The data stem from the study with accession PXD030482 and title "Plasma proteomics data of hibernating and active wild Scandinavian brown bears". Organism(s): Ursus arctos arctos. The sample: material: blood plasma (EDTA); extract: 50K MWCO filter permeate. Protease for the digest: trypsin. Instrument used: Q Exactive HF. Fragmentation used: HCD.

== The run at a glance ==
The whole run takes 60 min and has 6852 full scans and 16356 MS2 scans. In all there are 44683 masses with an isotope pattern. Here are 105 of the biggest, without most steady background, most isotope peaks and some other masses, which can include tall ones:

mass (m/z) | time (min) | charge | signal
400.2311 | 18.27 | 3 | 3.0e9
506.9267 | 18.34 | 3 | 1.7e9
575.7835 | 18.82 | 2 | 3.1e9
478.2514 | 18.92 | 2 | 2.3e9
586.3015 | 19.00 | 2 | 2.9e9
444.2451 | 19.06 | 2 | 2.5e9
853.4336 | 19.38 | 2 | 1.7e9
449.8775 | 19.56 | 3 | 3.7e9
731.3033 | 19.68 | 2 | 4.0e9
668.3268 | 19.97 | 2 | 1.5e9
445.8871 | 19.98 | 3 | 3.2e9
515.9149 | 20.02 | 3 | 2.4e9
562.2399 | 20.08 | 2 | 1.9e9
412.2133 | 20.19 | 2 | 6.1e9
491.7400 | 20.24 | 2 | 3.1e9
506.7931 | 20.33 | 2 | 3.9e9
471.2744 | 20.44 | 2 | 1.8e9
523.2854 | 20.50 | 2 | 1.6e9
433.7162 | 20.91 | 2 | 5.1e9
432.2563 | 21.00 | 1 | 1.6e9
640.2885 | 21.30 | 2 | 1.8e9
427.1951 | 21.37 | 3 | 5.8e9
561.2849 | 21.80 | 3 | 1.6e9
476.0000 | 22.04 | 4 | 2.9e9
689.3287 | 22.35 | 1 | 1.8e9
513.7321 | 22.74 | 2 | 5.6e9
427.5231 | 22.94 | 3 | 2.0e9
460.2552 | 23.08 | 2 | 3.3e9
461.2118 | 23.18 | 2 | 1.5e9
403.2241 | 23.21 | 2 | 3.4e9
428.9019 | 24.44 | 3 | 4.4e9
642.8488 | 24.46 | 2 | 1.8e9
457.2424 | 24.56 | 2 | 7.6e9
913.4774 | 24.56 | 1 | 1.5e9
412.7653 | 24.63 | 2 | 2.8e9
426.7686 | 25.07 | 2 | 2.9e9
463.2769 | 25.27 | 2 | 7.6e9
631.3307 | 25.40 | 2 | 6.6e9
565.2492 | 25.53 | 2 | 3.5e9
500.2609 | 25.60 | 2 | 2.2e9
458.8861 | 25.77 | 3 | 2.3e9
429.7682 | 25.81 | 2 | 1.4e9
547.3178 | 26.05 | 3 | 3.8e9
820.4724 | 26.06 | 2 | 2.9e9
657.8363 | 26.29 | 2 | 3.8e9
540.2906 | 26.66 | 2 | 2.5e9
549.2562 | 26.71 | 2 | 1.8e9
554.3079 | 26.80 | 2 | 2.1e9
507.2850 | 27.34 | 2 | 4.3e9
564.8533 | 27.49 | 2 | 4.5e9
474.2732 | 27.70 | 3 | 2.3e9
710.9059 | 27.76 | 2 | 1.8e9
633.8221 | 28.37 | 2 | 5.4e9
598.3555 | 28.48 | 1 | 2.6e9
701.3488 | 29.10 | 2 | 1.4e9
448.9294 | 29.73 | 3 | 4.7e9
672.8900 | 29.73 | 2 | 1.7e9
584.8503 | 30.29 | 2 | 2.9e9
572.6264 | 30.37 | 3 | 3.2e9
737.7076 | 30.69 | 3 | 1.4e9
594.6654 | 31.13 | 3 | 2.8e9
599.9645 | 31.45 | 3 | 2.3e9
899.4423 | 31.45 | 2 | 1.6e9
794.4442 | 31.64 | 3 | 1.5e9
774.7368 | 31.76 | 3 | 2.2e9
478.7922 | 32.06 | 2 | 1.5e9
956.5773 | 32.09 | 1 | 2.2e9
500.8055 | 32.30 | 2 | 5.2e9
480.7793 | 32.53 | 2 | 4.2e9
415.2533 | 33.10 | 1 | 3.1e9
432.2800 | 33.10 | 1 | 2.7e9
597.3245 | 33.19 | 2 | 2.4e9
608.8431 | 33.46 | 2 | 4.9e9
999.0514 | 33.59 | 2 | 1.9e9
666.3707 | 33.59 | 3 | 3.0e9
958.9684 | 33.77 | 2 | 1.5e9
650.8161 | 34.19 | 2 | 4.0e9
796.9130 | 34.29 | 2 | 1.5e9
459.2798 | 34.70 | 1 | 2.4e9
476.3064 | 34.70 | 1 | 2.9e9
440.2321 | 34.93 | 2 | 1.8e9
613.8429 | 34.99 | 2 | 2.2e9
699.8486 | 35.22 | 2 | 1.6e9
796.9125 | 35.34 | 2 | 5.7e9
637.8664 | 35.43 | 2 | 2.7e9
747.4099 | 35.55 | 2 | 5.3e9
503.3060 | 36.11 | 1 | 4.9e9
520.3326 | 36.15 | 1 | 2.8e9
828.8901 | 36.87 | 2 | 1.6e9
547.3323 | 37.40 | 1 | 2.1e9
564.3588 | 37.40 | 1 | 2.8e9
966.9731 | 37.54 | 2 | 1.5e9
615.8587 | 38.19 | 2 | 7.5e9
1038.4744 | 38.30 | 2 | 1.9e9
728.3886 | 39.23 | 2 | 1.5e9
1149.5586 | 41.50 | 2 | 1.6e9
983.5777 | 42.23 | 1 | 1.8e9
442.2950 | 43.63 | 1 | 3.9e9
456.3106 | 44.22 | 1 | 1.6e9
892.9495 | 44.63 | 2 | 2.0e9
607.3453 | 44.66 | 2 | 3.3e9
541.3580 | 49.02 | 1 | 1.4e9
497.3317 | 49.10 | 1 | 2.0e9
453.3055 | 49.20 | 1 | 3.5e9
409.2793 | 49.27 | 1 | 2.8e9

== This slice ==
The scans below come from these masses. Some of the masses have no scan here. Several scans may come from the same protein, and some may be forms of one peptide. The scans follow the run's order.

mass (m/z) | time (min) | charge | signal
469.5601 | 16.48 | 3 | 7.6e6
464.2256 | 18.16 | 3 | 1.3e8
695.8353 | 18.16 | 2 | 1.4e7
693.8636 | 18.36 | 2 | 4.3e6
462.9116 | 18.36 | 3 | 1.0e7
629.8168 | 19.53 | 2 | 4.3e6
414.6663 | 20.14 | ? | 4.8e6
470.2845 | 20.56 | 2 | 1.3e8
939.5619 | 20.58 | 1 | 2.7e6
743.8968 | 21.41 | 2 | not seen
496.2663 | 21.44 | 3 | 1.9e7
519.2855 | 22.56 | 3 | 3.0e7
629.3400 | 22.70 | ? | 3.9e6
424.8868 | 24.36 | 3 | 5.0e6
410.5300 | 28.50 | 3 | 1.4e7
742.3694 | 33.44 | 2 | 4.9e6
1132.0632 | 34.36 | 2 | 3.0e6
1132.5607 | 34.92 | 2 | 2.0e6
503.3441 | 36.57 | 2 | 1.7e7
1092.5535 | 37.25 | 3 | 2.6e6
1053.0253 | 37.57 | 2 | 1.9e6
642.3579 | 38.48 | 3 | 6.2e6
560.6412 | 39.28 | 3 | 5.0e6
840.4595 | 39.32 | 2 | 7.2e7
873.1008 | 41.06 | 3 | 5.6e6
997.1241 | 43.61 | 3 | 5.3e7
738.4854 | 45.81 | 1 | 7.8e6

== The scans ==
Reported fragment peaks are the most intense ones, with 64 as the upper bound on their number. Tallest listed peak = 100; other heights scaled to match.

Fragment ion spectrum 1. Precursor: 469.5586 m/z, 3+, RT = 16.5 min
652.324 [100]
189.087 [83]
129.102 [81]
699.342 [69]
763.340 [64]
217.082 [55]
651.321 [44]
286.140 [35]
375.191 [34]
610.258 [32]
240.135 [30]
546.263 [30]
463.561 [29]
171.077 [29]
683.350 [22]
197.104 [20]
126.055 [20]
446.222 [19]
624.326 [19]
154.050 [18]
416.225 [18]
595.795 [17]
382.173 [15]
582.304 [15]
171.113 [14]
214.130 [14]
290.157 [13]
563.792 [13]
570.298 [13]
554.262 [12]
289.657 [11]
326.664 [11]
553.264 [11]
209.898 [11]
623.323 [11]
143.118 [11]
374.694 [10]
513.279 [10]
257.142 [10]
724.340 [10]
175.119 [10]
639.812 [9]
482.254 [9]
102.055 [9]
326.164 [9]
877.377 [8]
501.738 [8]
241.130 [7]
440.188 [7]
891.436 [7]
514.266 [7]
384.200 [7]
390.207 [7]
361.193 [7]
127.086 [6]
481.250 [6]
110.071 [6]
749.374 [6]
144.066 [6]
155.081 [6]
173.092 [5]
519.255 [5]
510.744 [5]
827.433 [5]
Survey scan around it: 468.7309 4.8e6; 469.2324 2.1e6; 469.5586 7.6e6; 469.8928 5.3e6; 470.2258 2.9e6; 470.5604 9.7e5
Candidate sequences:
* SEVAEKPM(ox)ETNR (99%)
Source protein: Inter-alpha-trypsin inhibitor heavy chain 4 (ITIH4, A0A452RB11, Ursus americanus)
Fragment annotation: a2+ 189.087, y6-CH4SO+ 699.342, y6+ 763.340, b2+ 217.082, y9++ 546.263, y7++ 446.222, y10++ 595.795, y6++ 382.173, y1+ 175.119, immonium E 102.055, y8-H2O++ 501.738, y7+ 891.436, y9-CH4SO++ 514.266, y3+ 390.207, y4+ 519.255, y8++ 510.744, y7-CH4SO+ 827.433

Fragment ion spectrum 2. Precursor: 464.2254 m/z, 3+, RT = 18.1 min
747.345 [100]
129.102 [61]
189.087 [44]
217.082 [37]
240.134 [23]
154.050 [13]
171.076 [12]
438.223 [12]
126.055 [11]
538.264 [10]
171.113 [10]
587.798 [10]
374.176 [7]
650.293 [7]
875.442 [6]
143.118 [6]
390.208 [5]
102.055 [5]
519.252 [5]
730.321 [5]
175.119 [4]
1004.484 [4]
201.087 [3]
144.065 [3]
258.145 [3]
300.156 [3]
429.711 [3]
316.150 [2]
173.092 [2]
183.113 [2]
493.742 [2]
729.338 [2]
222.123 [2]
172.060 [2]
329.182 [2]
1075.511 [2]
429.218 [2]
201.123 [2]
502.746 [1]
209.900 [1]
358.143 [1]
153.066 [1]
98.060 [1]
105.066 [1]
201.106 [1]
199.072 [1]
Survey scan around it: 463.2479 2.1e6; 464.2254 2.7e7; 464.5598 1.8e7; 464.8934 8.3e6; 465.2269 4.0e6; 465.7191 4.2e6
Relative to scan 1, the neutral mass is about 16.00 Da lighter. Shared peaks include that scan's b2+, y1+, y3+ and y4+. Moved by the same mass, divided by the ion's charge: scan 1's y6+ to 747.345, y6++ to 374.176, y7+ to 875.442, y7++ to 438.223, y8++ to 502.746.
Candidate sequences:
* SEVAEKPMETNR (99%)
Source protein: Inter-alpha-trypsin inhibitor heavy chain 4 (ITIH4, A0A452RB11, Ursus americanus)
Fragment annotation: y6+ 747.345, a2+ 189.087, b2+ 217.082, internal-EK-H2O 240.134, y7++ 438.223, y9++ 538.264, internal-VA 171.113, y10++ 587.798, y6++ 374.176, y5+ 650.293, y7+ 875.442, internal-VA-CO 143.118, y3+ 390.208, immonium E 102.055, y4+ 519.252, y6-NH3+ 730.321, y1+ 175.119, y8+ 1004.484, internal-AE 201.087, internal-EK 258.145, internal-EVA 300.156, y7-NH3++ 429.711, b3+ 316.150, internal-AE-CO 173.092, y8-H2O++ 493.742, y6-H2O+ 729.338, internal-AEK 329.182, y9+ 1075.511, y7-H2O++ 429.218, y8++ 502.746, internal-PME 358.143, b2-H2O+ 199.072

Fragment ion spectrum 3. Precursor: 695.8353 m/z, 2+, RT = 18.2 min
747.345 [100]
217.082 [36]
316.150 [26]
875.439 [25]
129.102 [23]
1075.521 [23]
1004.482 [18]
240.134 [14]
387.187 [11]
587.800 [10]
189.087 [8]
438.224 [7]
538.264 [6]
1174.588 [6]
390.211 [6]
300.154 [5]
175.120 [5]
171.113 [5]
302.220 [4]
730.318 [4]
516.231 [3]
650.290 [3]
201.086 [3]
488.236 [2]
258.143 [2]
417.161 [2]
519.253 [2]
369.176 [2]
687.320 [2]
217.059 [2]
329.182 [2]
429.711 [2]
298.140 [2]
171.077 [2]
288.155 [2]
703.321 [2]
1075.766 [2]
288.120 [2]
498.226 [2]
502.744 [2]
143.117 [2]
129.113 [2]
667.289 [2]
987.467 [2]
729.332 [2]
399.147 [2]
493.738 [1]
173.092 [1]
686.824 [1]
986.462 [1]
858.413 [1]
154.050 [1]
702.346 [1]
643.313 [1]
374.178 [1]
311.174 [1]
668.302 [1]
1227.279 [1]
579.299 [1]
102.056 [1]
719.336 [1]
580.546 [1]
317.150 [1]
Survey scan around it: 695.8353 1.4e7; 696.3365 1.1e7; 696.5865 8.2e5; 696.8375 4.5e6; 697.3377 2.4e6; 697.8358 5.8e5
Same neutral mass as scan 2, in a different charge state and at about the same time. The peaks in common include scan 2's y6++, y7+, y7++, y8+, y8++, y9+, y9++ and y10++.
Candidate sequences:
* SEVAEKPMETNR (99%)
Source protein: Inter-alpha-trypsin inhibitor heavy chain 4 (ITIH4, A0A452RB11, Ursus americanus)
Fragment annotation: y6+ 747.345, b2+ 217.082, b3+ 316.150, y7+ 875.439, y9+ 1075.521, y8+ 1004.482, internal-EK-H2O 240.134, b4+ 387.187, y10++ 587.800, a2+ 189.087, y7++ 438.224, y9++ 538.264, y10+ 1174.588, y3+ 390.211, internal-EVA 300.154, y1+ 175.120, internal-VA 171.113, y6-NH3+ 730.318, b5+ 516.231, y5+ 650.290, internal-AE 201.086, a5+ 488.236, internal-EK 258.143, y4+ 519.253, b4-H2O+ 369.176, p-NH3++ 687.320, internal-AEK 329.182, y7-NH3++ 429.711, b3-H2O+ 298.140, a3+ 288.155, y8++ 502.744, internal-VA-CO 143.117, immonium R 129.113, y6-H2O+ 729.332, y8-H2O++ 493.738, internal-AE-CO 173.092, p-H2O++ 686.824, y7-NH3+ 858.413, y11-H2O++ 643.313, y6++ 374.178, internal-AEK-H2O 311.174, immonium E 102.056

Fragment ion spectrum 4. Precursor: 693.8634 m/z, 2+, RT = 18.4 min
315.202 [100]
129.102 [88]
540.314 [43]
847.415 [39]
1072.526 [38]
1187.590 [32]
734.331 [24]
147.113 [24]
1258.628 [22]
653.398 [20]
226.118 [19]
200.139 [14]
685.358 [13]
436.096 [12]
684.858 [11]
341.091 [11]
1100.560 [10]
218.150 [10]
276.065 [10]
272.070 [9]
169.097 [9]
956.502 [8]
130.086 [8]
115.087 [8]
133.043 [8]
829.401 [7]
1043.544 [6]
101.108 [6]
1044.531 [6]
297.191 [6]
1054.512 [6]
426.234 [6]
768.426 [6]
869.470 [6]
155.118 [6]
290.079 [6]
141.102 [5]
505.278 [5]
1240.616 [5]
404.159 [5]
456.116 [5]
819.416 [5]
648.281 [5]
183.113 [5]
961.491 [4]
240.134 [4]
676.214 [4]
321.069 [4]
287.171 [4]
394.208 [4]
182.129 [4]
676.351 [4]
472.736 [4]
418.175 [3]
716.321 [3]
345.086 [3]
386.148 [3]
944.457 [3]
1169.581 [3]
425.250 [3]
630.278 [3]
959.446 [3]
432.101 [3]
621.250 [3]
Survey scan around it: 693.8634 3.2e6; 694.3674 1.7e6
Candidate sequences:
* KASGSSTDLPQPAK (99%)
Source protein: Inter-alpha-trypsin inhibitor heavy chain 4 (ITIH4, A0A452RB11, Ursus americanus)
Fragment annotation: y3+ 315.202, y1-H2O+ 129.102, y5+ 540.314, b9+ 847.415, b11+ 1072.526, y12+ 1187.590, b8+ 734.331, y1+ 147.113, y13+ 1258.628, y6+ 653.398, internal-PQ 226.118, b2+ 200.139, p-NH3++ 685.358, p-H2O++ 684.858, y11+ 1100.560, y2+ 218.150, internal-PA 169.097, y9+ 956.502, y1-NH3+ 130.086, b9-H2O+ 829.401, y10+ 1043.544, a1+ 101.108, a11+ 1044.531, y3-H2O+ 297.191, b11-H2O+ 1054.512, y4-NH3+ 426.234, y7+ 768.426, y8+ 869.470, internal-PA-CO 141.102, b13+ 1240.616, a9+ 819.416, b2-NH3+ 183.113, b3+ 287.171, internal-PQPA 394.208, b2-H2O+ 182.129, b10++ 472.736, b8-H2O+ 716.321, b12+ 1169.581, y4-H2O+ 425.250

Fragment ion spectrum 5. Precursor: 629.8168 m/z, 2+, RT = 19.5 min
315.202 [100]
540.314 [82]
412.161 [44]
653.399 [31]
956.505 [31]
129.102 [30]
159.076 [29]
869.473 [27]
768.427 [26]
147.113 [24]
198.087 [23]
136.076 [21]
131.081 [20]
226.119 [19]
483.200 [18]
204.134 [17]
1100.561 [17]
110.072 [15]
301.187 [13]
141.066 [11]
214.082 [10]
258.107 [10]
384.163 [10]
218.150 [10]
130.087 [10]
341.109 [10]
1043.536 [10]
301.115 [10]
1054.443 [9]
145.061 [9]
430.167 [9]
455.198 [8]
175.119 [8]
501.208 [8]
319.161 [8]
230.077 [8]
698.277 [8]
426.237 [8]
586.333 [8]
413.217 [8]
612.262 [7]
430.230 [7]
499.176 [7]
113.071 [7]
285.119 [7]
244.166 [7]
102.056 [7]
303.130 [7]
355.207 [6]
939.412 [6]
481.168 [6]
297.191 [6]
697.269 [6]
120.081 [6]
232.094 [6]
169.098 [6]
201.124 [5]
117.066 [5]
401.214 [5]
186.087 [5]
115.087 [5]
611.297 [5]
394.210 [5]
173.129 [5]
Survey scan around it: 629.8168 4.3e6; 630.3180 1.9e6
Compared with scan 4, this peptide measures about 128.09 Da lighter. The peaks in common include that scan's y3+, y5+, y6+, y7+, y8+, y9+, y10+ and y11+. Moved by the same mass: that scan's b3+ to 159.076 (b2+ here).
Candidate sequences:
* ASGSSTDLPQPAK (99%)
Source protein: Inter-alpha-trypsin inhibitor heavy chain 4 (ITIH4, A0A452RB11, Ursus americanus)
Fragment annotation: y3+ 315.202, y5+ 540.314, y6+ 653.399, y9+ 956.505, y1-H2O+ 129.102, b2+ 159.076, y8+ 869.473, y7+ 768.427, y1+ 147.113, b3-H2O+ 198.087, a2+ 131.081, internal-PQ 226.119, y11+ 1100.561, b2-H2O+ 141.066, internal-SGS-H2O 214.082, y2+ 218.150, y1-NH3+ 130.087, y10+ 1043.536, internal-SG 145.061, y4-NH3+ 426.237, b4-H2O+ 285.119, b4+ 303.130, y3-H2O+ 297.191, internal-SGS 232.094, internal-PA 169.098, y2-NH3+ 201.124, internal-SG-CO 117.066, internal-PQPA 394.210

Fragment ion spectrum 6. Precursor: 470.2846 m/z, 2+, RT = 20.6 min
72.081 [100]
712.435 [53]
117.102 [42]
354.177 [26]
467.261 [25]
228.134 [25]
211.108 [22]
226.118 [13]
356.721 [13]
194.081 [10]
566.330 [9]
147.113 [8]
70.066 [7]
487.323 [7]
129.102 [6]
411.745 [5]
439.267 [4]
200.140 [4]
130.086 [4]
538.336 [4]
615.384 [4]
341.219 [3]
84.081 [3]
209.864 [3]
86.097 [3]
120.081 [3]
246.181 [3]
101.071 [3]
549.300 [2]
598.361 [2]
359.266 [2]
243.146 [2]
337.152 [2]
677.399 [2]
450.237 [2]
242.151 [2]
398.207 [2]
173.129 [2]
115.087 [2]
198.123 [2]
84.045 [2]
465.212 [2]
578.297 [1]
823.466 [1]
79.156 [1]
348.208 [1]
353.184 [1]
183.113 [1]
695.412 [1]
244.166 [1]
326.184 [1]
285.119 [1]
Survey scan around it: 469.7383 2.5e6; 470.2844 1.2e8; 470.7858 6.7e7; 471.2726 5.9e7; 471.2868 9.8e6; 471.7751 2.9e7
Candidate sequences:
* VQPQQLVK (99%)
Source protein: Inter-alpha-trypsin inhibitor heavy chain 4 (ITIH4, A0A452RB11, Ursus americanus)
Fragment annotation: immonium V 72.081, y6+ 712.435, internal-QPQ 354.177, internal-PQQL 467.261, b2+ 228.134, b2-NH3+ 211.108, internal-QP 226.118, y6++ 356.721, internal-PQQLV 566.330, y1+ 147.113, immonium P 70.066, y4+ 487.323, y1-H2O+ 129.102, a2+ 200.140, y1-NH3+ 130.086, y5+ 615.384, internal-QLV 341.219, immonium K-NH3 84.081, immonium L/I 86.097, y2+ 246.181, immonium Q 101.071, y5-NH3+ 598.361, y3+ 359.266, internal-QL 242.151, internal-QP-CO 198.123, immonium Q-NH3 84.045, y7-NH3+ 823.466, y6-NH3++ 348.208, y6-NH3+ 695.412, y4++ 244.166

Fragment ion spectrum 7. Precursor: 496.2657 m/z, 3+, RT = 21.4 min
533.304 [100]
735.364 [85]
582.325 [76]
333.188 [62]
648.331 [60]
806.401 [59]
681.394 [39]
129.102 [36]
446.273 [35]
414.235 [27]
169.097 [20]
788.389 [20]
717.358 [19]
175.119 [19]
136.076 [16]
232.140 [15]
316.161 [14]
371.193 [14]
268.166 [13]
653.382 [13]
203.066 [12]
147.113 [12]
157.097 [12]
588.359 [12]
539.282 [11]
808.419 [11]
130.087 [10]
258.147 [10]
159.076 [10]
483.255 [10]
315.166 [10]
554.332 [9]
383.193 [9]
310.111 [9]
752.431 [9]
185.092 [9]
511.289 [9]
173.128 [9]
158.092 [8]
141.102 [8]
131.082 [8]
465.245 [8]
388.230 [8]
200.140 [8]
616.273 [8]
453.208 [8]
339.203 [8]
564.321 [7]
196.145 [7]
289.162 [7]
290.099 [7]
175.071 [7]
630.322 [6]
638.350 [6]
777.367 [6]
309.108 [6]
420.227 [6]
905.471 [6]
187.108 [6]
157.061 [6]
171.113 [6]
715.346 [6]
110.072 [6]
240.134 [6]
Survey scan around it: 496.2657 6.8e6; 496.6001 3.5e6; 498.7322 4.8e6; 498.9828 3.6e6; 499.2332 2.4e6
Candidate sequences:
* AKDVPAVASDSITGR (98%)
Source protein: Inter-alpha-trypsin inhibitor heavy chain 4 (ITIH4, A0A452RB11, Ursus americanus)
Fragment annotation: y5+ 533.304, y7+ 735.364, b6+ 582.325, y3+ 333.188, y6+ 648.331, y8+ 806.401, b7+ 681.394, y4+ 446.273, b4+ 414.235, internal-PA 169.097, y8-H2O+ 788.389, y7-H2O+ 717.358, y1+ 175.119, y2+ 232.140, y3-NH3+ 316.161, internal-VPA 268.166, internal-SD 203.066, internal-VAS 258.147, internal-AS 159.076, b3+ 315.166, a6+ 554.332, internal-DVPA 383.193, b8+ 752.431, b5+ 511.289, y1-NH3+ 158.092, internal-PA-CO 141.102, internal-AS-CO 131.082, b2+ 200.140, internal-PAVA 339.203, internal-SDS 290.099, internal-SD-CO 175.071, y6-H2O+ 630.322, y9+ 905.471, internal-AV 171.113, internal-VAS-H2O 240.134

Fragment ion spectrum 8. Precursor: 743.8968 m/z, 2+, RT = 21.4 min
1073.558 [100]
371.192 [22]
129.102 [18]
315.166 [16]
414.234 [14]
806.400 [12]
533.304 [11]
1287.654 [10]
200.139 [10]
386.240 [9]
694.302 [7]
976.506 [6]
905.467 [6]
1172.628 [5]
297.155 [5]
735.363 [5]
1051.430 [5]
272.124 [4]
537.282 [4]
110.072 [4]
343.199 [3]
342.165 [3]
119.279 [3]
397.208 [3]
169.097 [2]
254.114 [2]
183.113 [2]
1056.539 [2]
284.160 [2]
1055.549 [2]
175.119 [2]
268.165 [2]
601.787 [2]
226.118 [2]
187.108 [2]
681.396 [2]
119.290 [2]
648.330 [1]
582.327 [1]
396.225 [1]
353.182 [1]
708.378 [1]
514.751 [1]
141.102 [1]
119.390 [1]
Same neutral mass as scan 7, in a different charge state and at about the same time. The peaks in common include scan 7's b6+, b7+, y1+, y5+, y6+, y7+, y8+ and y9+.
Candidate sequences:
* AKDVPAVASDSITGR (99%)
Source protein: Inter-alpha-trypsin inhibitor heavy chain 4 (ITIH4, A0A452RB11, Ursus americanus)
Fragment annotation: y11+ 1073.558, b3+ 315.166, b4+ 414.234, y8+ 806.400, y5+ 533.304, y13+ 1287.654, b2+ 200.139, a4+ 386.240, y10+ 976.506, y9+ 905.467, y12+ 1172.628, b3-H2O+ 297.155, y7+ 735.363, y11++ 537.282, internal-KDV 343.199, b4-NH3+ 397.208, internal-PA 169.097, b2-NH3+ 183.113, y11-NH3+ 1056.539, y11-H2O+ 1055.549, y1+ 175.119, internal-VPA 268.165, b7+ 681.396, y6+ 648.330, b6+ 582.327, b4-H2O+ 396.225, y14++ 708.378, internal-PA-CO 141.102

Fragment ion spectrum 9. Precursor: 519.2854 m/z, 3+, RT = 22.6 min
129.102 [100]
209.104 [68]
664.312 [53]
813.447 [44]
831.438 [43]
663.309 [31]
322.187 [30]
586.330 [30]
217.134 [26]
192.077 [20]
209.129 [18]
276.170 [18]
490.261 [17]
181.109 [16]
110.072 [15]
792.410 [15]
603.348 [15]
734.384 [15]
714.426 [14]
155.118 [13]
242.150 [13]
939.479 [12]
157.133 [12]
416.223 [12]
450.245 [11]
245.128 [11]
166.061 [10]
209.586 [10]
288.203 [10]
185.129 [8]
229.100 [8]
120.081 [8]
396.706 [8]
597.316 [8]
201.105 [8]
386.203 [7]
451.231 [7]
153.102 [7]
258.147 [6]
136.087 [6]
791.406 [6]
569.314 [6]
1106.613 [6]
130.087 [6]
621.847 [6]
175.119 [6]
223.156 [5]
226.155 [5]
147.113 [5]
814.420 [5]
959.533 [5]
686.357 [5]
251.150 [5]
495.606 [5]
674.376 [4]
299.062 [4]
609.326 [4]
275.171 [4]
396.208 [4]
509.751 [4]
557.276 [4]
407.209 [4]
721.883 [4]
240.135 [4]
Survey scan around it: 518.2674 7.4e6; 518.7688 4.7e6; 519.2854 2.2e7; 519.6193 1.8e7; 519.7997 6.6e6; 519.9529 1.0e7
Candidate sequences:
* AHIQFKPMLSQQK (99%)
Source protein: Inter-alpha-trypsin inhibitor heavy chain 4 (ITIH4, A0A452RB11, Ursus americanus)
Fragment annotation: y1-H2O+ 129.102, b2+ 209.104, y7+ 831.438, b3+ 322.187, y4+ 490.261, a2+ 181.109, immonium H 110.072, y5+ 603.348, y6+ 734.384, y7++ 416.223, b4+ 450.245, immonium F 120.081, b5+ 597.316, y3-NH3+ 386.203, y2-NH3+ 258.147, y9+ 1106.613, y1-NH3+ 130.087, y1+ 147.113, y7-NH3+ 814.420, y8+ 959.533, y12+++ 495.606, y11++ 674.376, y10-NH3++ 609.326, y2+ 275.171, internal-PMLSQ 557.276

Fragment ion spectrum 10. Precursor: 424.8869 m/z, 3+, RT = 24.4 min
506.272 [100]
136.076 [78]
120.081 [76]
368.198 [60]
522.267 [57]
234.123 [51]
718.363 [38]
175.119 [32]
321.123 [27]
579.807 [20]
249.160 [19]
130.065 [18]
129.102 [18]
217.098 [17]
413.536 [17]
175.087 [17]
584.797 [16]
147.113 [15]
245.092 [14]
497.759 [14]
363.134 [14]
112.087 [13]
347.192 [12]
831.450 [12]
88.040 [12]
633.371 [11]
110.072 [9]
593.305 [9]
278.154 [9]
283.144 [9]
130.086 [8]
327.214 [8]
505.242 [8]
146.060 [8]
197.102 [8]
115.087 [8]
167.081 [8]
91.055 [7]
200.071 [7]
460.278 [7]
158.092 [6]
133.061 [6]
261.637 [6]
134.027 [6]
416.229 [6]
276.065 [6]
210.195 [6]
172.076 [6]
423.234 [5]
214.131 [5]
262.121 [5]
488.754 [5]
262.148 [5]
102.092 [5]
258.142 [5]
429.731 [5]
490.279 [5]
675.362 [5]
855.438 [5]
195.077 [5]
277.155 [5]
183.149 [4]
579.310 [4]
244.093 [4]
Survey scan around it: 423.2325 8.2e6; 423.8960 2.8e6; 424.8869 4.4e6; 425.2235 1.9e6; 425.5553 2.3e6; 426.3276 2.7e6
Candidate sequences:
* NFYLGRPYSR (90%)
Source protein: Inter-alpha-trypsin inhibitor heavy chain 4 (ITIH4, A0A452RB11, Ursus americanus)
Fragment annotation: y8++ 506.272, immonium Y 136.076, immonium F 120.081, y6++ 368.198, y4+ 522.267, a2+ 234.123, y6-NH3+ 718.363, y1+ 175.119, y9++ 579.807, internal-YL-CO 249.160, b2-NH3+ 245.092, y8-NH3++ 497.759, immonium R-NH3 112.087, y7-NH3+ 831.450, internal-LGR 327.214, y4-NH3+ 505.242, y1-NH3+ 158.092, y4++ 261.637, y7-NH3++ 416.229, internal-GR 214.131, b2+ 262.121, y2+ 262.148, internal-YLGR 490.279, internal-YL 277.155

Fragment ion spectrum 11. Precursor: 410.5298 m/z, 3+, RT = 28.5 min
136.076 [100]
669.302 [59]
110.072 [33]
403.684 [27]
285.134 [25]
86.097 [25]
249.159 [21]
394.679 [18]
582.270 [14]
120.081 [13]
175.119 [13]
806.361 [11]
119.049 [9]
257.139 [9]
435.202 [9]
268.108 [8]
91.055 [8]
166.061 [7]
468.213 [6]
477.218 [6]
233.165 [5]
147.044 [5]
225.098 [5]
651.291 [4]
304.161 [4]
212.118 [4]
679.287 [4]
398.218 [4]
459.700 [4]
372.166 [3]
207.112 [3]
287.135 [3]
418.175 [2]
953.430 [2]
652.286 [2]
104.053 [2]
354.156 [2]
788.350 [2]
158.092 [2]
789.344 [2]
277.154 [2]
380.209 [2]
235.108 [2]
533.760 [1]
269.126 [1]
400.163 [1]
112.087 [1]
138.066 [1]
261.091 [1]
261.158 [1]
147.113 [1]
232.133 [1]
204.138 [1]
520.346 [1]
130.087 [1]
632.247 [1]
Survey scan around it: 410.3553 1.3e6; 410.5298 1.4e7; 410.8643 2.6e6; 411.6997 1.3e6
Candidate sequences:
* YIFHSFMER (99%)
Source protein: Inter-alpha-trypsin inhibitor heavy chain 4 (ITIH4, A0A452RB11, Ursus americanus)
Fragment annotation: immonium Y 136.076, y5+ 669.302, immonium H 110.072, y6++ 403.684, internal-FH 285.134, immonium L/I 86.097, a2+ 249.159, y6-H2O++ 394.679, y4+ 582.270, immonium F 120.081, y1+ 175.119, y6+ 806.361, internal-FH-CO 257.139, y3+ 435.202, y7-H2O++ 468.213, y7++ 477.218, internal-IF-CO 233.165, internal-HS 225.098, y5-H2O+ 651.291, y2+ 304.161, internal-IFH 398.218, internal-FHS 372.166, internal-SF-CO 207.112, y2-NH3+ 287.135, y3-NH3+ 418.175, y7+ 953.430, immonium M 104.053, internal-FHS-H2O 354.156, y6-H2O+ 788.350, y1-NH3+ 158.092, b2+ 277.154, internal-SF 235.108, y8++ 533.760, immonium R-NH3 112.087, internal-ME 261.091, internal-IF 261.158

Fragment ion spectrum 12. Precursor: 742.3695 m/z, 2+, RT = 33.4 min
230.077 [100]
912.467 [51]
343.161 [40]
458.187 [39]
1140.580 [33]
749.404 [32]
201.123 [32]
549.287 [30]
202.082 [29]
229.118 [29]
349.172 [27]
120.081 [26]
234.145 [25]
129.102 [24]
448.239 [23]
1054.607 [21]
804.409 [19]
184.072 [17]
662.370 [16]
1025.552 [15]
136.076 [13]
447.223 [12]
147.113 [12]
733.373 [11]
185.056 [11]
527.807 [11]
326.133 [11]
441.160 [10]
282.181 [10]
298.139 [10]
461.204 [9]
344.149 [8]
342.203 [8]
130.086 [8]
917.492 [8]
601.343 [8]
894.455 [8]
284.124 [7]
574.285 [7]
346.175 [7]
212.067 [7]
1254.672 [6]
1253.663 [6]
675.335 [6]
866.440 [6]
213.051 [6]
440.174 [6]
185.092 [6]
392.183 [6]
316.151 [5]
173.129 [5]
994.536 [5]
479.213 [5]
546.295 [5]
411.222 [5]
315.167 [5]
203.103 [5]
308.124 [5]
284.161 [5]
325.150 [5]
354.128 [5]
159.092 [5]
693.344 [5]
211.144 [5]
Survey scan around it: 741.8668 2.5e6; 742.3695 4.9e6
Candidate sequences:
* NDIDIYSLTVDSK picked at isotope +1 (99%)
Source protein: Inter-alpha-trypsin inhibitor heavy chain 4 (ITIH4, A0A452RB11, Ursus americanus)
Fragment annotation: b2+ 230.077, y8+ 912.467, b3+ 343.161, b4+ 458.187, y10+ 1140.580, y7+ 749.404, internal-SL 201.123, y5+ 549.287, a2+ 202.082, internal-DI 229.118, y3+ 349.172, y2+ 234.145, y1-H2O+ 129.102, y4+ 448.239, y6+ 662.370, y9+ 1025.552, immonium Y 136.076, y1+ 147.113, b3-NH3+ 326.133, b4-NH3+ 441.160, internal-TVD-H2O 298.139, internal-IDI 342.203, y1-NH3+ 130.086, y8-H2O+ 894.455, b2-H2O+ 212.067, y11+ 13C 1254.672, y11+ 1253.663, b2-NH3+ 213.051, b4-H2O+ 440.174, internal-DIY 392.183, internal-TVD 316.151, internal-SL-CO 173.129, internal-DIYS 479.213, a3+ 315.167, b3-H2O+ 325.150

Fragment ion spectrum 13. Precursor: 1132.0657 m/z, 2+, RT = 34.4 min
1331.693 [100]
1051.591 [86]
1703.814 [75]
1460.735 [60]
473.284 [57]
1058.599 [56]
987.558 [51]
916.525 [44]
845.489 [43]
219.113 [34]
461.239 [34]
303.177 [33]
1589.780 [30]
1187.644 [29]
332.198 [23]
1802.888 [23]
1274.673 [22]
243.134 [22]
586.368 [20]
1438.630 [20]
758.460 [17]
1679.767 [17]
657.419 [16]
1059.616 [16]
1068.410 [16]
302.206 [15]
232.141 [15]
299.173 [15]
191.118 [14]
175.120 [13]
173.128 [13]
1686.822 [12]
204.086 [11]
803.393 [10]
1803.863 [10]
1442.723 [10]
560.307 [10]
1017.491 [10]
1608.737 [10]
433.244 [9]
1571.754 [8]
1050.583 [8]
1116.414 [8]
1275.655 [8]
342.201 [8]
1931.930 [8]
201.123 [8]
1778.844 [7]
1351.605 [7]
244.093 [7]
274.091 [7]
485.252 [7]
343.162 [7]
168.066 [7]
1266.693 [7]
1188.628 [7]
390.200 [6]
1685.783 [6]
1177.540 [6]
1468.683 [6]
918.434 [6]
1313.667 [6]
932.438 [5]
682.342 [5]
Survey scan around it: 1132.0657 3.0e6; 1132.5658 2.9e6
Candidate sequences:
* AFLEVNEEGSEAAASTAIGIAGR (99%)
Source protein: Antithrombin-III (SERPINC1, A0A452RZB4, Ursus americanus)
Fragment annotation: y15+ 1331.693, y18+ 1703.814, y16+ 1460.735, y5+ 473.284, y12+ 1058.599, y11+ 987.558, y10+ 916.525, y9+ 845.489, b2+ 219.113, b4+ 461.239, y3+ 303.177, y17+ 1589.780, y13+ 1187.644, b3+ 332.198, y19+ 1802.888, y14+ 1274.673, internal-LE 243.134, y6+ 586.368, y8+ 758.460, y2+ 232.141, internal-GIAG 299.173, a2+ 191.118, y1+ 175.120, b7+ 803.393, y16-H2O+ 1442.723, b5+ 560.307, a4+ 433.244, y17-H2O+ 1571.754, internal-LEV 342.201, y20+ 1931.930, internal-NE 244.093, internal-EVN 343.162, internal-FLE 390.200, y15-H2O+ 1313.667, b8+ 932.438

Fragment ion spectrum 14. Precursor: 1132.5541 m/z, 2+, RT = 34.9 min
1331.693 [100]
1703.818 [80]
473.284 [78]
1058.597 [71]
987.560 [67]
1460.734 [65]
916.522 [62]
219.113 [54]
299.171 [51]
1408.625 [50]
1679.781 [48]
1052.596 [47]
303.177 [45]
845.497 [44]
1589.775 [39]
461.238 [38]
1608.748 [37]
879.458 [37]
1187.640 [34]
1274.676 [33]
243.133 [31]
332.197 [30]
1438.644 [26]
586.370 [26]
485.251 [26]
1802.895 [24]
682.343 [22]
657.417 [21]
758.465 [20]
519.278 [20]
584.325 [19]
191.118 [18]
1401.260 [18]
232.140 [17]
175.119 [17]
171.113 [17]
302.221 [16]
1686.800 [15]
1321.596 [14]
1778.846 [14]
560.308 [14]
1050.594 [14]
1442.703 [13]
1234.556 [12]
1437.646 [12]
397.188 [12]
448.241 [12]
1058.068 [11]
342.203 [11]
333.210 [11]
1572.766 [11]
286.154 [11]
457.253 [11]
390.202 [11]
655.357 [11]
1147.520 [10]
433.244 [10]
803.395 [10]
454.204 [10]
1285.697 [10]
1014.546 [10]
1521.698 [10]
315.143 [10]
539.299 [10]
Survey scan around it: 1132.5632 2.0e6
Candidate sequences:
* AFLEVNEEGSEAAASTAIGIAGR picked at isotope +1 (90%)
Source protein: Antithrombin-III (SERPINC1, A0A452RZB4, Ursus americanus)
Fragment annotation: y15+ 1331.693, y18+ 1703.818, y5+ 473.284, y12+ 1058.597, y11+ 987.560, y16+ 1460.734, y10+ 916.522, b2+ 219.113, internal-GIAG 299.171, y3+ 303.177, y17+ 1589.775, b4+ 461.238, y13+ 1187.640, y14+ 1274.676, internal-LE 243.133, b3+ 332.197, y6+ 586.370, y19+ 1802.895, a2+ 191.118, y2+ 232.140, y1+ 175.119, internal-IG 171.113, y18-NH3+ 1686.800, b5+ 560.308, internal-LEV 342.203, y17-NH3+ 1572.766, y3-NH3+ 286.154, internal-FLE 390.202, a4+ 433.244, b7+ 803.395

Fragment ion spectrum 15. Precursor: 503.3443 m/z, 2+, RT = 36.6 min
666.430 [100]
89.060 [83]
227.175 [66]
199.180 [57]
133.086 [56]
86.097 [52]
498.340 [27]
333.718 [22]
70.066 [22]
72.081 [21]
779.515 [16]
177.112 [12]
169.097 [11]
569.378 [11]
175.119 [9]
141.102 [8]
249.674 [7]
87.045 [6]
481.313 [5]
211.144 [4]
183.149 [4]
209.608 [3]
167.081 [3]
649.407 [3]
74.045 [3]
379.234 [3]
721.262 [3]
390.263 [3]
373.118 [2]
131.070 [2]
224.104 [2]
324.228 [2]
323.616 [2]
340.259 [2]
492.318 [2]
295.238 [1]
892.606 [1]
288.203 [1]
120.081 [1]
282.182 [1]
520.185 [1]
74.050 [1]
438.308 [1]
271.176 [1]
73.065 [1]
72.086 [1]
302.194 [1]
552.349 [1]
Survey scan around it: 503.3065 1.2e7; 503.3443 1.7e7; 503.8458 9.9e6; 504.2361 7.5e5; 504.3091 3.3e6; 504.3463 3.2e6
Candidate sequences:
* LLLPAPLLR (99%)
Source protein: Leucine rich alpha-2-glycoprotein 1 (LRG1, A0A452RY42, Ursus americanus)
Fragment annotation: y6+ 666.430, b2+ 227.175, a2+ 199.180, immonium L/I 86.097, y4+ 498.340, y6++ 333.718, immonium P 70.066, y7+ 779.515, internal-PA 169.097, y5+ 569.378, y1+ 175.119, internal-PA-CO 141.102, y4++ 249.674, y4-NH3+ 481.313, internal-LP 211.144, internal-LP-CO 183.149, y6-NH3+ 649.407, internal-LPAP 379.234, y7++ 390.263, internal-LLP 324.228, b3+ 340.259, internal-PAPLL 492.318, y8+ 892.606, y2+ 288.203, internal-LPA 282.182, y2-NH3+ 271.176, y5-NH3+ 552.349

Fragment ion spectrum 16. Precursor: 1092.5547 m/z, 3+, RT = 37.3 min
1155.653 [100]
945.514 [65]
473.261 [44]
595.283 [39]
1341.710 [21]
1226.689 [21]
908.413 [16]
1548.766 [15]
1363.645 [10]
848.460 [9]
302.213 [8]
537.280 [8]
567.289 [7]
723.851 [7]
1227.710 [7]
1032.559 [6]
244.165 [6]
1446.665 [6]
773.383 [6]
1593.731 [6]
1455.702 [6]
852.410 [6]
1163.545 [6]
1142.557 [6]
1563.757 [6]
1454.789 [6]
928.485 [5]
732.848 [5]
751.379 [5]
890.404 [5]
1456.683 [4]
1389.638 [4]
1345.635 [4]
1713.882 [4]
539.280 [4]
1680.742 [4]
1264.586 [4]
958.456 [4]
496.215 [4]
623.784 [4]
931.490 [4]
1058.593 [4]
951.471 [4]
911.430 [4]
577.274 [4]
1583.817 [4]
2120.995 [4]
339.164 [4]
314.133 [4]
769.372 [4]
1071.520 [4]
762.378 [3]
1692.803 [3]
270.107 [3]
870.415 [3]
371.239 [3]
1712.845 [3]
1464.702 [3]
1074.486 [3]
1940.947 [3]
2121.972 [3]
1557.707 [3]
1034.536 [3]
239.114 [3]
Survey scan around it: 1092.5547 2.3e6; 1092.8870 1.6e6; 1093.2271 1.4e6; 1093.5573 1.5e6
Candidate sequences:
* THEAGVPSEPSATVTVEELDAPLPPTLSFQR (75%)
Fragment annotation: y10+ 1155.653, y8+ 945.514, y8++ 473.261, b6+ 595.283, y12+ 1341.710, y11+ 1226.689, b9+ 908.413, b14+ 1363.645, y7+ 848.460, y4+ 537.280, a6+ 567.289, b15-H2O++ 723.851, b15-H2O+ 1446.665, b16-H2O++ 773.383, b12+ 1163.545, b16+ 1563.757, y13+ 1454.789, y8-NH3+ 928.485, b15++ 732.848, b9-H2O+ 890.404, b14-H2O+ 1345.635, b13+ 1264.586, b5+ 496.215, b13-H2O++ 623.784, y9+ 1058.593, b18++ 911.430, b6-H2O+ 577.274, b21+ 2120.995, internal-PSE 314.133, b17+ 1692.803, b15+ 1464.702, b11-H2O+ 1074.486, b2+ 239.114

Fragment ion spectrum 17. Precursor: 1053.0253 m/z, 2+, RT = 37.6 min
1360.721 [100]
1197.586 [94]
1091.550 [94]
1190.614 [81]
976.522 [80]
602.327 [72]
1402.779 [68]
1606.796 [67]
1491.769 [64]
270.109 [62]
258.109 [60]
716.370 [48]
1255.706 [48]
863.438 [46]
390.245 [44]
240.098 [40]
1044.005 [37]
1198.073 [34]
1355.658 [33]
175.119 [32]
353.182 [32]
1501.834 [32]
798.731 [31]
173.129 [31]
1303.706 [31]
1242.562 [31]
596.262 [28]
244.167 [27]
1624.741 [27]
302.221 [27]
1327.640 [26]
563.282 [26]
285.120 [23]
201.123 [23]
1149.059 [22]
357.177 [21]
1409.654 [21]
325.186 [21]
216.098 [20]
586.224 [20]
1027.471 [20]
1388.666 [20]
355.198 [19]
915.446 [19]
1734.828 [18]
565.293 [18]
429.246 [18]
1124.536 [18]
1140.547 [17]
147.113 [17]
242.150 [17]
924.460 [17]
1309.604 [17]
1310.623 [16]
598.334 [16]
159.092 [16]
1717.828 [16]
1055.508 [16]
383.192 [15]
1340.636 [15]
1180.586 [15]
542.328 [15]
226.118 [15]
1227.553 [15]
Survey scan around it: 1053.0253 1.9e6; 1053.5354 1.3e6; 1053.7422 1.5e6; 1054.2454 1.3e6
Candidate sequences:
* EQLQDMGLVDLFNPDKSR (99%)
Source protein: Antithrombin-III (SERPINC1, A0A452RZB4, Ursus americanus)
Fragment annotation: y12+ 1360.721, y9+ 1091.550, y10+ 1190.614, y8+ 976.522, y5+ 602.327, y14+ 1606.796, y13+ 1491.769, b2+ 258.109, y6+ 716.370, y7+ 863.438, y3+ 390.245, b2-H2O+ 240.098, p-H2O++ 1044.005, y1+ 175.119, b3-H2O+ 353.182, y11+ 1303.706, b5-H2O+ 596.262, internal-LQD 357.177, y15+ 1734.828, internal-QL 242.150, y16++ 924.460, y15-NH3+ 1717.828

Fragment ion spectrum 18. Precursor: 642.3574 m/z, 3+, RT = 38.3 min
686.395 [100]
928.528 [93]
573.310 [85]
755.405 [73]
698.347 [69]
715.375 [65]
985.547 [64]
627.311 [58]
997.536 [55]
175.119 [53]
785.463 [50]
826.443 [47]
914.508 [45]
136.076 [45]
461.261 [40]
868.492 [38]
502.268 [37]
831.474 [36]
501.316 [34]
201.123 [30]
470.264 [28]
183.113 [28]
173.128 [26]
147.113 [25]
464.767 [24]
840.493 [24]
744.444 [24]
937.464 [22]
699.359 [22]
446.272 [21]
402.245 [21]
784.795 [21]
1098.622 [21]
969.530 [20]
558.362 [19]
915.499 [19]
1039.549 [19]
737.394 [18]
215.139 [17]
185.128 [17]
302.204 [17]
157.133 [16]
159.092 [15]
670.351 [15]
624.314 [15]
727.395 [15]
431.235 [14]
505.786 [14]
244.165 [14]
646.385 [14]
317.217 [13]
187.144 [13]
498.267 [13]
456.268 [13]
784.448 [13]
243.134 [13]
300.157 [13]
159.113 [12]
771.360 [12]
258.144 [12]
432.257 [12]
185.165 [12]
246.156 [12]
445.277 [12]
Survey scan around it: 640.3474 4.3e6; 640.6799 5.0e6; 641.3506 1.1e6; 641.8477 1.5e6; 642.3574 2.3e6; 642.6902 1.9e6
Candidate sequences:
* ENRLEILEPSWLQGLK (99%)
Source protein: Leucine rich alpha-2-glycoprotein 1 (LRG1, A0A452RY42, Ursus americanus)
Fragment annotation: y8+ 928.528, b6+ 755.405, b8+ 997.536, b7+ 868.492, y7+ 831.474, y1+ 147.113, y8++ 464.767, a7+ 840.493, y6+ 744.444, y5+ 558.362, b6-H2O+ 737.394, immonium W 159.092, b5-H2O+ 624.314, y3+ 317.217, y3++ 159.113, y4+ 445.277

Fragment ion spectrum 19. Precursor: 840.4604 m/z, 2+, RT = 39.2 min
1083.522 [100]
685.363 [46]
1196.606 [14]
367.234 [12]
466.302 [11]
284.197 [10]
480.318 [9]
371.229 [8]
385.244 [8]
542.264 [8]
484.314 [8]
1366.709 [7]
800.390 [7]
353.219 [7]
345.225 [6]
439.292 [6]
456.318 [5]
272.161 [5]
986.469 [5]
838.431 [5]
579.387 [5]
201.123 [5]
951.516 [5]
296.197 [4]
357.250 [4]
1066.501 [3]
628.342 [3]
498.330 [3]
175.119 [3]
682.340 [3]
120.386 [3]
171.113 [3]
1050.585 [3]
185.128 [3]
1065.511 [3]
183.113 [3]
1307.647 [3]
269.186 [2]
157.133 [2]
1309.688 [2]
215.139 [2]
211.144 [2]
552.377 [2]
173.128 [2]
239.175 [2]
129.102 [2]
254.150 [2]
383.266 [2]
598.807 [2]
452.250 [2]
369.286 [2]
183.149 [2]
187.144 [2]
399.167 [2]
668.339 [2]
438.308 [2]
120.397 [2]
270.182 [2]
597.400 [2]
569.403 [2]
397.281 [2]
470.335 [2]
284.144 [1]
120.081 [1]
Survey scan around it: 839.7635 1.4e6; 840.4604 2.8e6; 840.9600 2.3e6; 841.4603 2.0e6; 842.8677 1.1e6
Candidate sequences:
* VTIGLLPWDGPGEGLR (99%)
Source protein: Inter-alpha-trypsin inhibitor heavy chain 4 (ITIH4, A0A452RB11, Ursus americanus)
Fragment annotation: y10+ 1083.522, y7+ 685.363, y11+ 1196.606, b5-H2O+ 466.302, internal-IGL 284.197, b4+ 371.229, internal-TIGL 385.244, y10++ 542.264, b5+ 484.314, y13+ 1366.709, y8+ 800.390, b4-H2O+ 353.219, y3+ 345.225, a5+ 456.318, internal-TIG 272.161, y9+ 986.469, b6-H2O+ 579.387, b2+ 201.123, b3-H2O+ 296.197, y10-NH3+ 1066.501, y6+ 628.342, y1+ 175.119, internal-IG 171.113, y10-H2O+ 1065.511, b2-H2O+ 183.113, y12+ 1309.688, internal-TI 215.139, internal-LP 211.144, a2+ 173.128, internal-TIG-H2O 254.150, y11++ 598.807, internal-LP-CO 183.149, internal-TI-CO 187.144, internal-PWD 399.167, y7-NH3+ 668.339, b6+ 597.400, a6+ 569.403, internal-IGLL 397.281

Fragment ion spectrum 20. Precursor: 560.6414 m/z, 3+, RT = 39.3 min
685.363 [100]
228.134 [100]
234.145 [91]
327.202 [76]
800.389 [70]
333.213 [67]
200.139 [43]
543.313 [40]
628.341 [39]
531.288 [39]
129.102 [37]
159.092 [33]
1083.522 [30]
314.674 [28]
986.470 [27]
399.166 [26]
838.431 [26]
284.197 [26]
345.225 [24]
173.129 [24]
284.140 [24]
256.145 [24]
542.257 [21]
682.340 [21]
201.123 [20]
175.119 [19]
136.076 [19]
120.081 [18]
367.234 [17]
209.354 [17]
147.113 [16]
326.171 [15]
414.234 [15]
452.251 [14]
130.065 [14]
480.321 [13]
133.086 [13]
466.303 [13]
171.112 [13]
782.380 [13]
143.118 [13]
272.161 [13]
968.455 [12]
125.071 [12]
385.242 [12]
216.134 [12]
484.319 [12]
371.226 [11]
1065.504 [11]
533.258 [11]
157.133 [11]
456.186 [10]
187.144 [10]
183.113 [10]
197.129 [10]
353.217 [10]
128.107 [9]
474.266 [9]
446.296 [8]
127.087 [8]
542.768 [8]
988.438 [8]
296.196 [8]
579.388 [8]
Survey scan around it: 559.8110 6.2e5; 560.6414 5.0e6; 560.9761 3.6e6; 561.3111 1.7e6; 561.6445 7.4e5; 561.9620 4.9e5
The same neutral mass as scan 19, at another charge and at about the same time. The peaks in common include that scan's b4+, y1+, y3+, y6+, y7+, y8+, y9+ and y10+.
Candidate sequences:
* VTIGLLPWDGPGEGLR (99%)
Source protein: Inter-alpha-trypsin inhibitor heavy chain 4 (ITIH4, A0A452RB11, Ursus americanus)
Fragment annotation: y7+ 685.363, y8+ 800.389, y6+ 628.341, y5+ 531.288, immonium W 159.092, y10+ 1083.522, y6++ 314.674, y9+ 986.470, internal-PWD 399.166, internal-IGL 284.197, y3+ 345.225, a2+ 173.129, b2+ 201.123, y1+ 175.119, b5-H2O+ 466.303, y8-H2O+ 782.380, internal-TIG 272.161, y9-H2O+ 968.455, internal-TIGL 385.242, b4+ 371.226, y10-H2O+ 1065.504, y10-H2O++ 533.258, internal-PWDG 456.186, b2-H2O+ 183.113, b4-H2O+ 353.217, y4+ 474.266, b3-H2O+ 296.196, b6-H2O+ 579.388

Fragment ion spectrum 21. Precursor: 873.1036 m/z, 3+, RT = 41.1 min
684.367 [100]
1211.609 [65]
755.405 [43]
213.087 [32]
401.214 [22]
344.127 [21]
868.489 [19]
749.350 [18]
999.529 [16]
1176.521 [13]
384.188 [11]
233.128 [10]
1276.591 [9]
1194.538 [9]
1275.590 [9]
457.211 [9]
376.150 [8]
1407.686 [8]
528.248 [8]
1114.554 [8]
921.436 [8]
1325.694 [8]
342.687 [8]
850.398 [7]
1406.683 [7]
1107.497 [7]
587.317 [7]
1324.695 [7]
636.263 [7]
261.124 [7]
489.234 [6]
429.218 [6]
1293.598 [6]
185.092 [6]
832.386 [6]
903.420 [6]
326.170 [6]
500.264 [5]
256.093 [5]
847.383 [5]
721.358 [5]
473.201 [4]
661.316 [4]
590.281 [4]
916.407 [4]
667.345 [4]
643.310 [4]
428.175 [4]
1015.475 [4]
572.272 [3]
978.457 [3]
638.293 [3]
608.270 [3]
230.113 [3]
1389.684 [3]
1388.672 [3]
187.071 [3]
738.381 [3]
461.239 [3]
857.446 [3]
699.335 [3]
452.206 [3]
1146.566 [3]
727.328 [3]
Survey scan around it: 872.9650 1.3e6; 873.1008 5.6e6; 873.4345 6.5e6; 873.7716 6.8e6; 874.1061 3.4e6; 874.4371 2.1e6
Candidate sequences:
* PYPDYLTAGESVLPDMLAPSVPER (99%)
Source protein: Inter-alpha-trypsin inhibitor heavy chain 4 (ITIH4, A0A452RB11, Ursus americanus)
Fragment annotation: y6+ 684.367, y11+ 1211.609, y7+ 755.405, internal-PD 213.087, y3+ 401.214, internal-PDM 344.127, y8+ 868.489, b6+ 749.350, y9+ 999.529, b11-H2O+ 1176.521, y3-NH3+ 384.188, a2+ 233.128, b12-H2O+ 13C 1276.591, b11+ 1194.538, b12-H2O+ 1275.590, internal-LPDM 457.211, internal-YPD 376.150, b13+ 13C 1407.686, internal-PDMLA 528.248, y10+ 1114.554, b8+ 921.436, y12+ 13C 1325.694, y6++ 342.687, b7+ 850.398, b13+ 1406.683, b10+ 1107.497, y5+ 587.317, y12+ 1324.695, b5+ 636.263, b2+ 261.124, internal-PDYL 489.234, b12+ 1293.598, internal-PS 185.092, b7-H2O+ 832.386, b8-H2O+ 903.420, internal-LPD 326.170, y9++ 500.264, a6+ 721.358, b4+ 473.201, internal-PDYLTA 661.316, internal-PDYLT 590.281, y6-NH3+ 667.345, b9+ 978.457, a5+ 608.270, internal-TAG 230.113, b13-H2O+ 13C 1389.684, b13-H2O+ 1388.672, internal-GE 187.071, y7-NH3+ 738.381

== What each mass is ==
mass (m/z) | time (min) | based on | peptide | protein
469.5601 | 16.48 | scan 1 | SEVAEKPM(ox)ETNR | ITIH4
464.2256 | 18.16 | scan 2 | SEVAEKPMETNR | ITIH4
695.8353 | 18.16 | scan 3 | SEVAEKPMETNR | ITIH4
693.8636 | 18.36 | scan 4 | KASGSSTDLPQPAK | ITIH4
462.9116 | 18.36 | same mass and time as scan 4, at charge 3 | KASGSSTDLPQPAK | ITIH4
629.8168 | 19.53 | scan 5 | ASGSSTDLPQPAK | ITIH4
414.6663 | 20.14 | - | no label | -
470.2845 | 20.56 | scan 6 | VQPQQLVK | ITIH4
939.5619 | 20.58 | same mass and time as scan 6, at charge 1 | VQPQQLVK | ITIH4
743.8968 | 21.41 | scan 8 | AKDVPAVASDSITGR | ITIH4
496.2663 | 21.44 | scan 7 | AKDVPAVASDSITGR | ITIH4
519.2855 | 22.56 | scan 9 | AHIQFKPMLSQQK | ITIH4
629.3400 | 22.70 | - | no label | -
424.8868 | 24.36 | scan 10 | NFYLGRPYSR | ITIH4
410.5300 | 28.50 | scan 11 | YIFHSFMER | ITIH4
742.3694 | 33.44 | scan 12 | NDIDIYSLTVDSK picked at isotope +1 | ITIH4
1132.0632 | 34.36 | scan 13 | AFLEVNEEGSEAAASTAIGIAGR | SERPINC1
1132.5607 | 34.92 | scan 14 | AFLEVNEEGSEAAASTAIGIAGR picked at isotope +1 | SERPINC1
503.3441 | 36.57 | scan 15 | LLLPAPLLR | LRG1
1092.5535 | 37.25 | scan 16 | THEAGVPSEPSATVTVEELDAPLPPTLSFQR (uncertain) | -
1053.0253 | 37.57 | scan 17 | EQLQDMGLVDLFNPDKSR | SERPINC1
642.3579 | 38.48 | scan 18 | ENRLEILEPSWLQGLK | LRG1
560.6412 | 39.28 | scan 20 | VTIGLLPWDGPGEGLR | ITIH4
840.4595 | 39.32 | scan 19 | VTIGLLPWDGPGEGLR | ITIH4
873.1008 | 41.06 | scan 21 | PYPDYLTAGESVLPDMLAPSVPER | ITIH4
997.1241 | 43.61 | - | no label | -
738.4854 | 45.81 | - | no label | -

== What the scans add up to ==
- Scans 1, 2, 3, 4, 5, 6, 7, 8, 9, 10, 11, 12, 19, 20 and 21: 11 peptides of Inter-alpha-trypsin inhibitor heavy chain 4 (ITIH4, A0A452RB11, Ursus americanus). These scans cover residues 31-43, 163-170, 211-223, 537-545, 601-612, 618-627, 664-687, 696-710, 715-728 and 857-872 of its 944 residues.
- Scans 13, 14 and 17: 2 peptides of Antithrombin-III (SERPINC1, A0A452RZB4, Ursus americanus). These scans cover residues 366-383 and 404-426 of its 465 residues.
- Scans 15 and 18: 2 peptides of Leucine rich alpha-2-glycoprotein 1 (LRG1, A0A452RY42, Ursus americanus). These scans cover residues 118-126 and 156-171 of its 354 residues.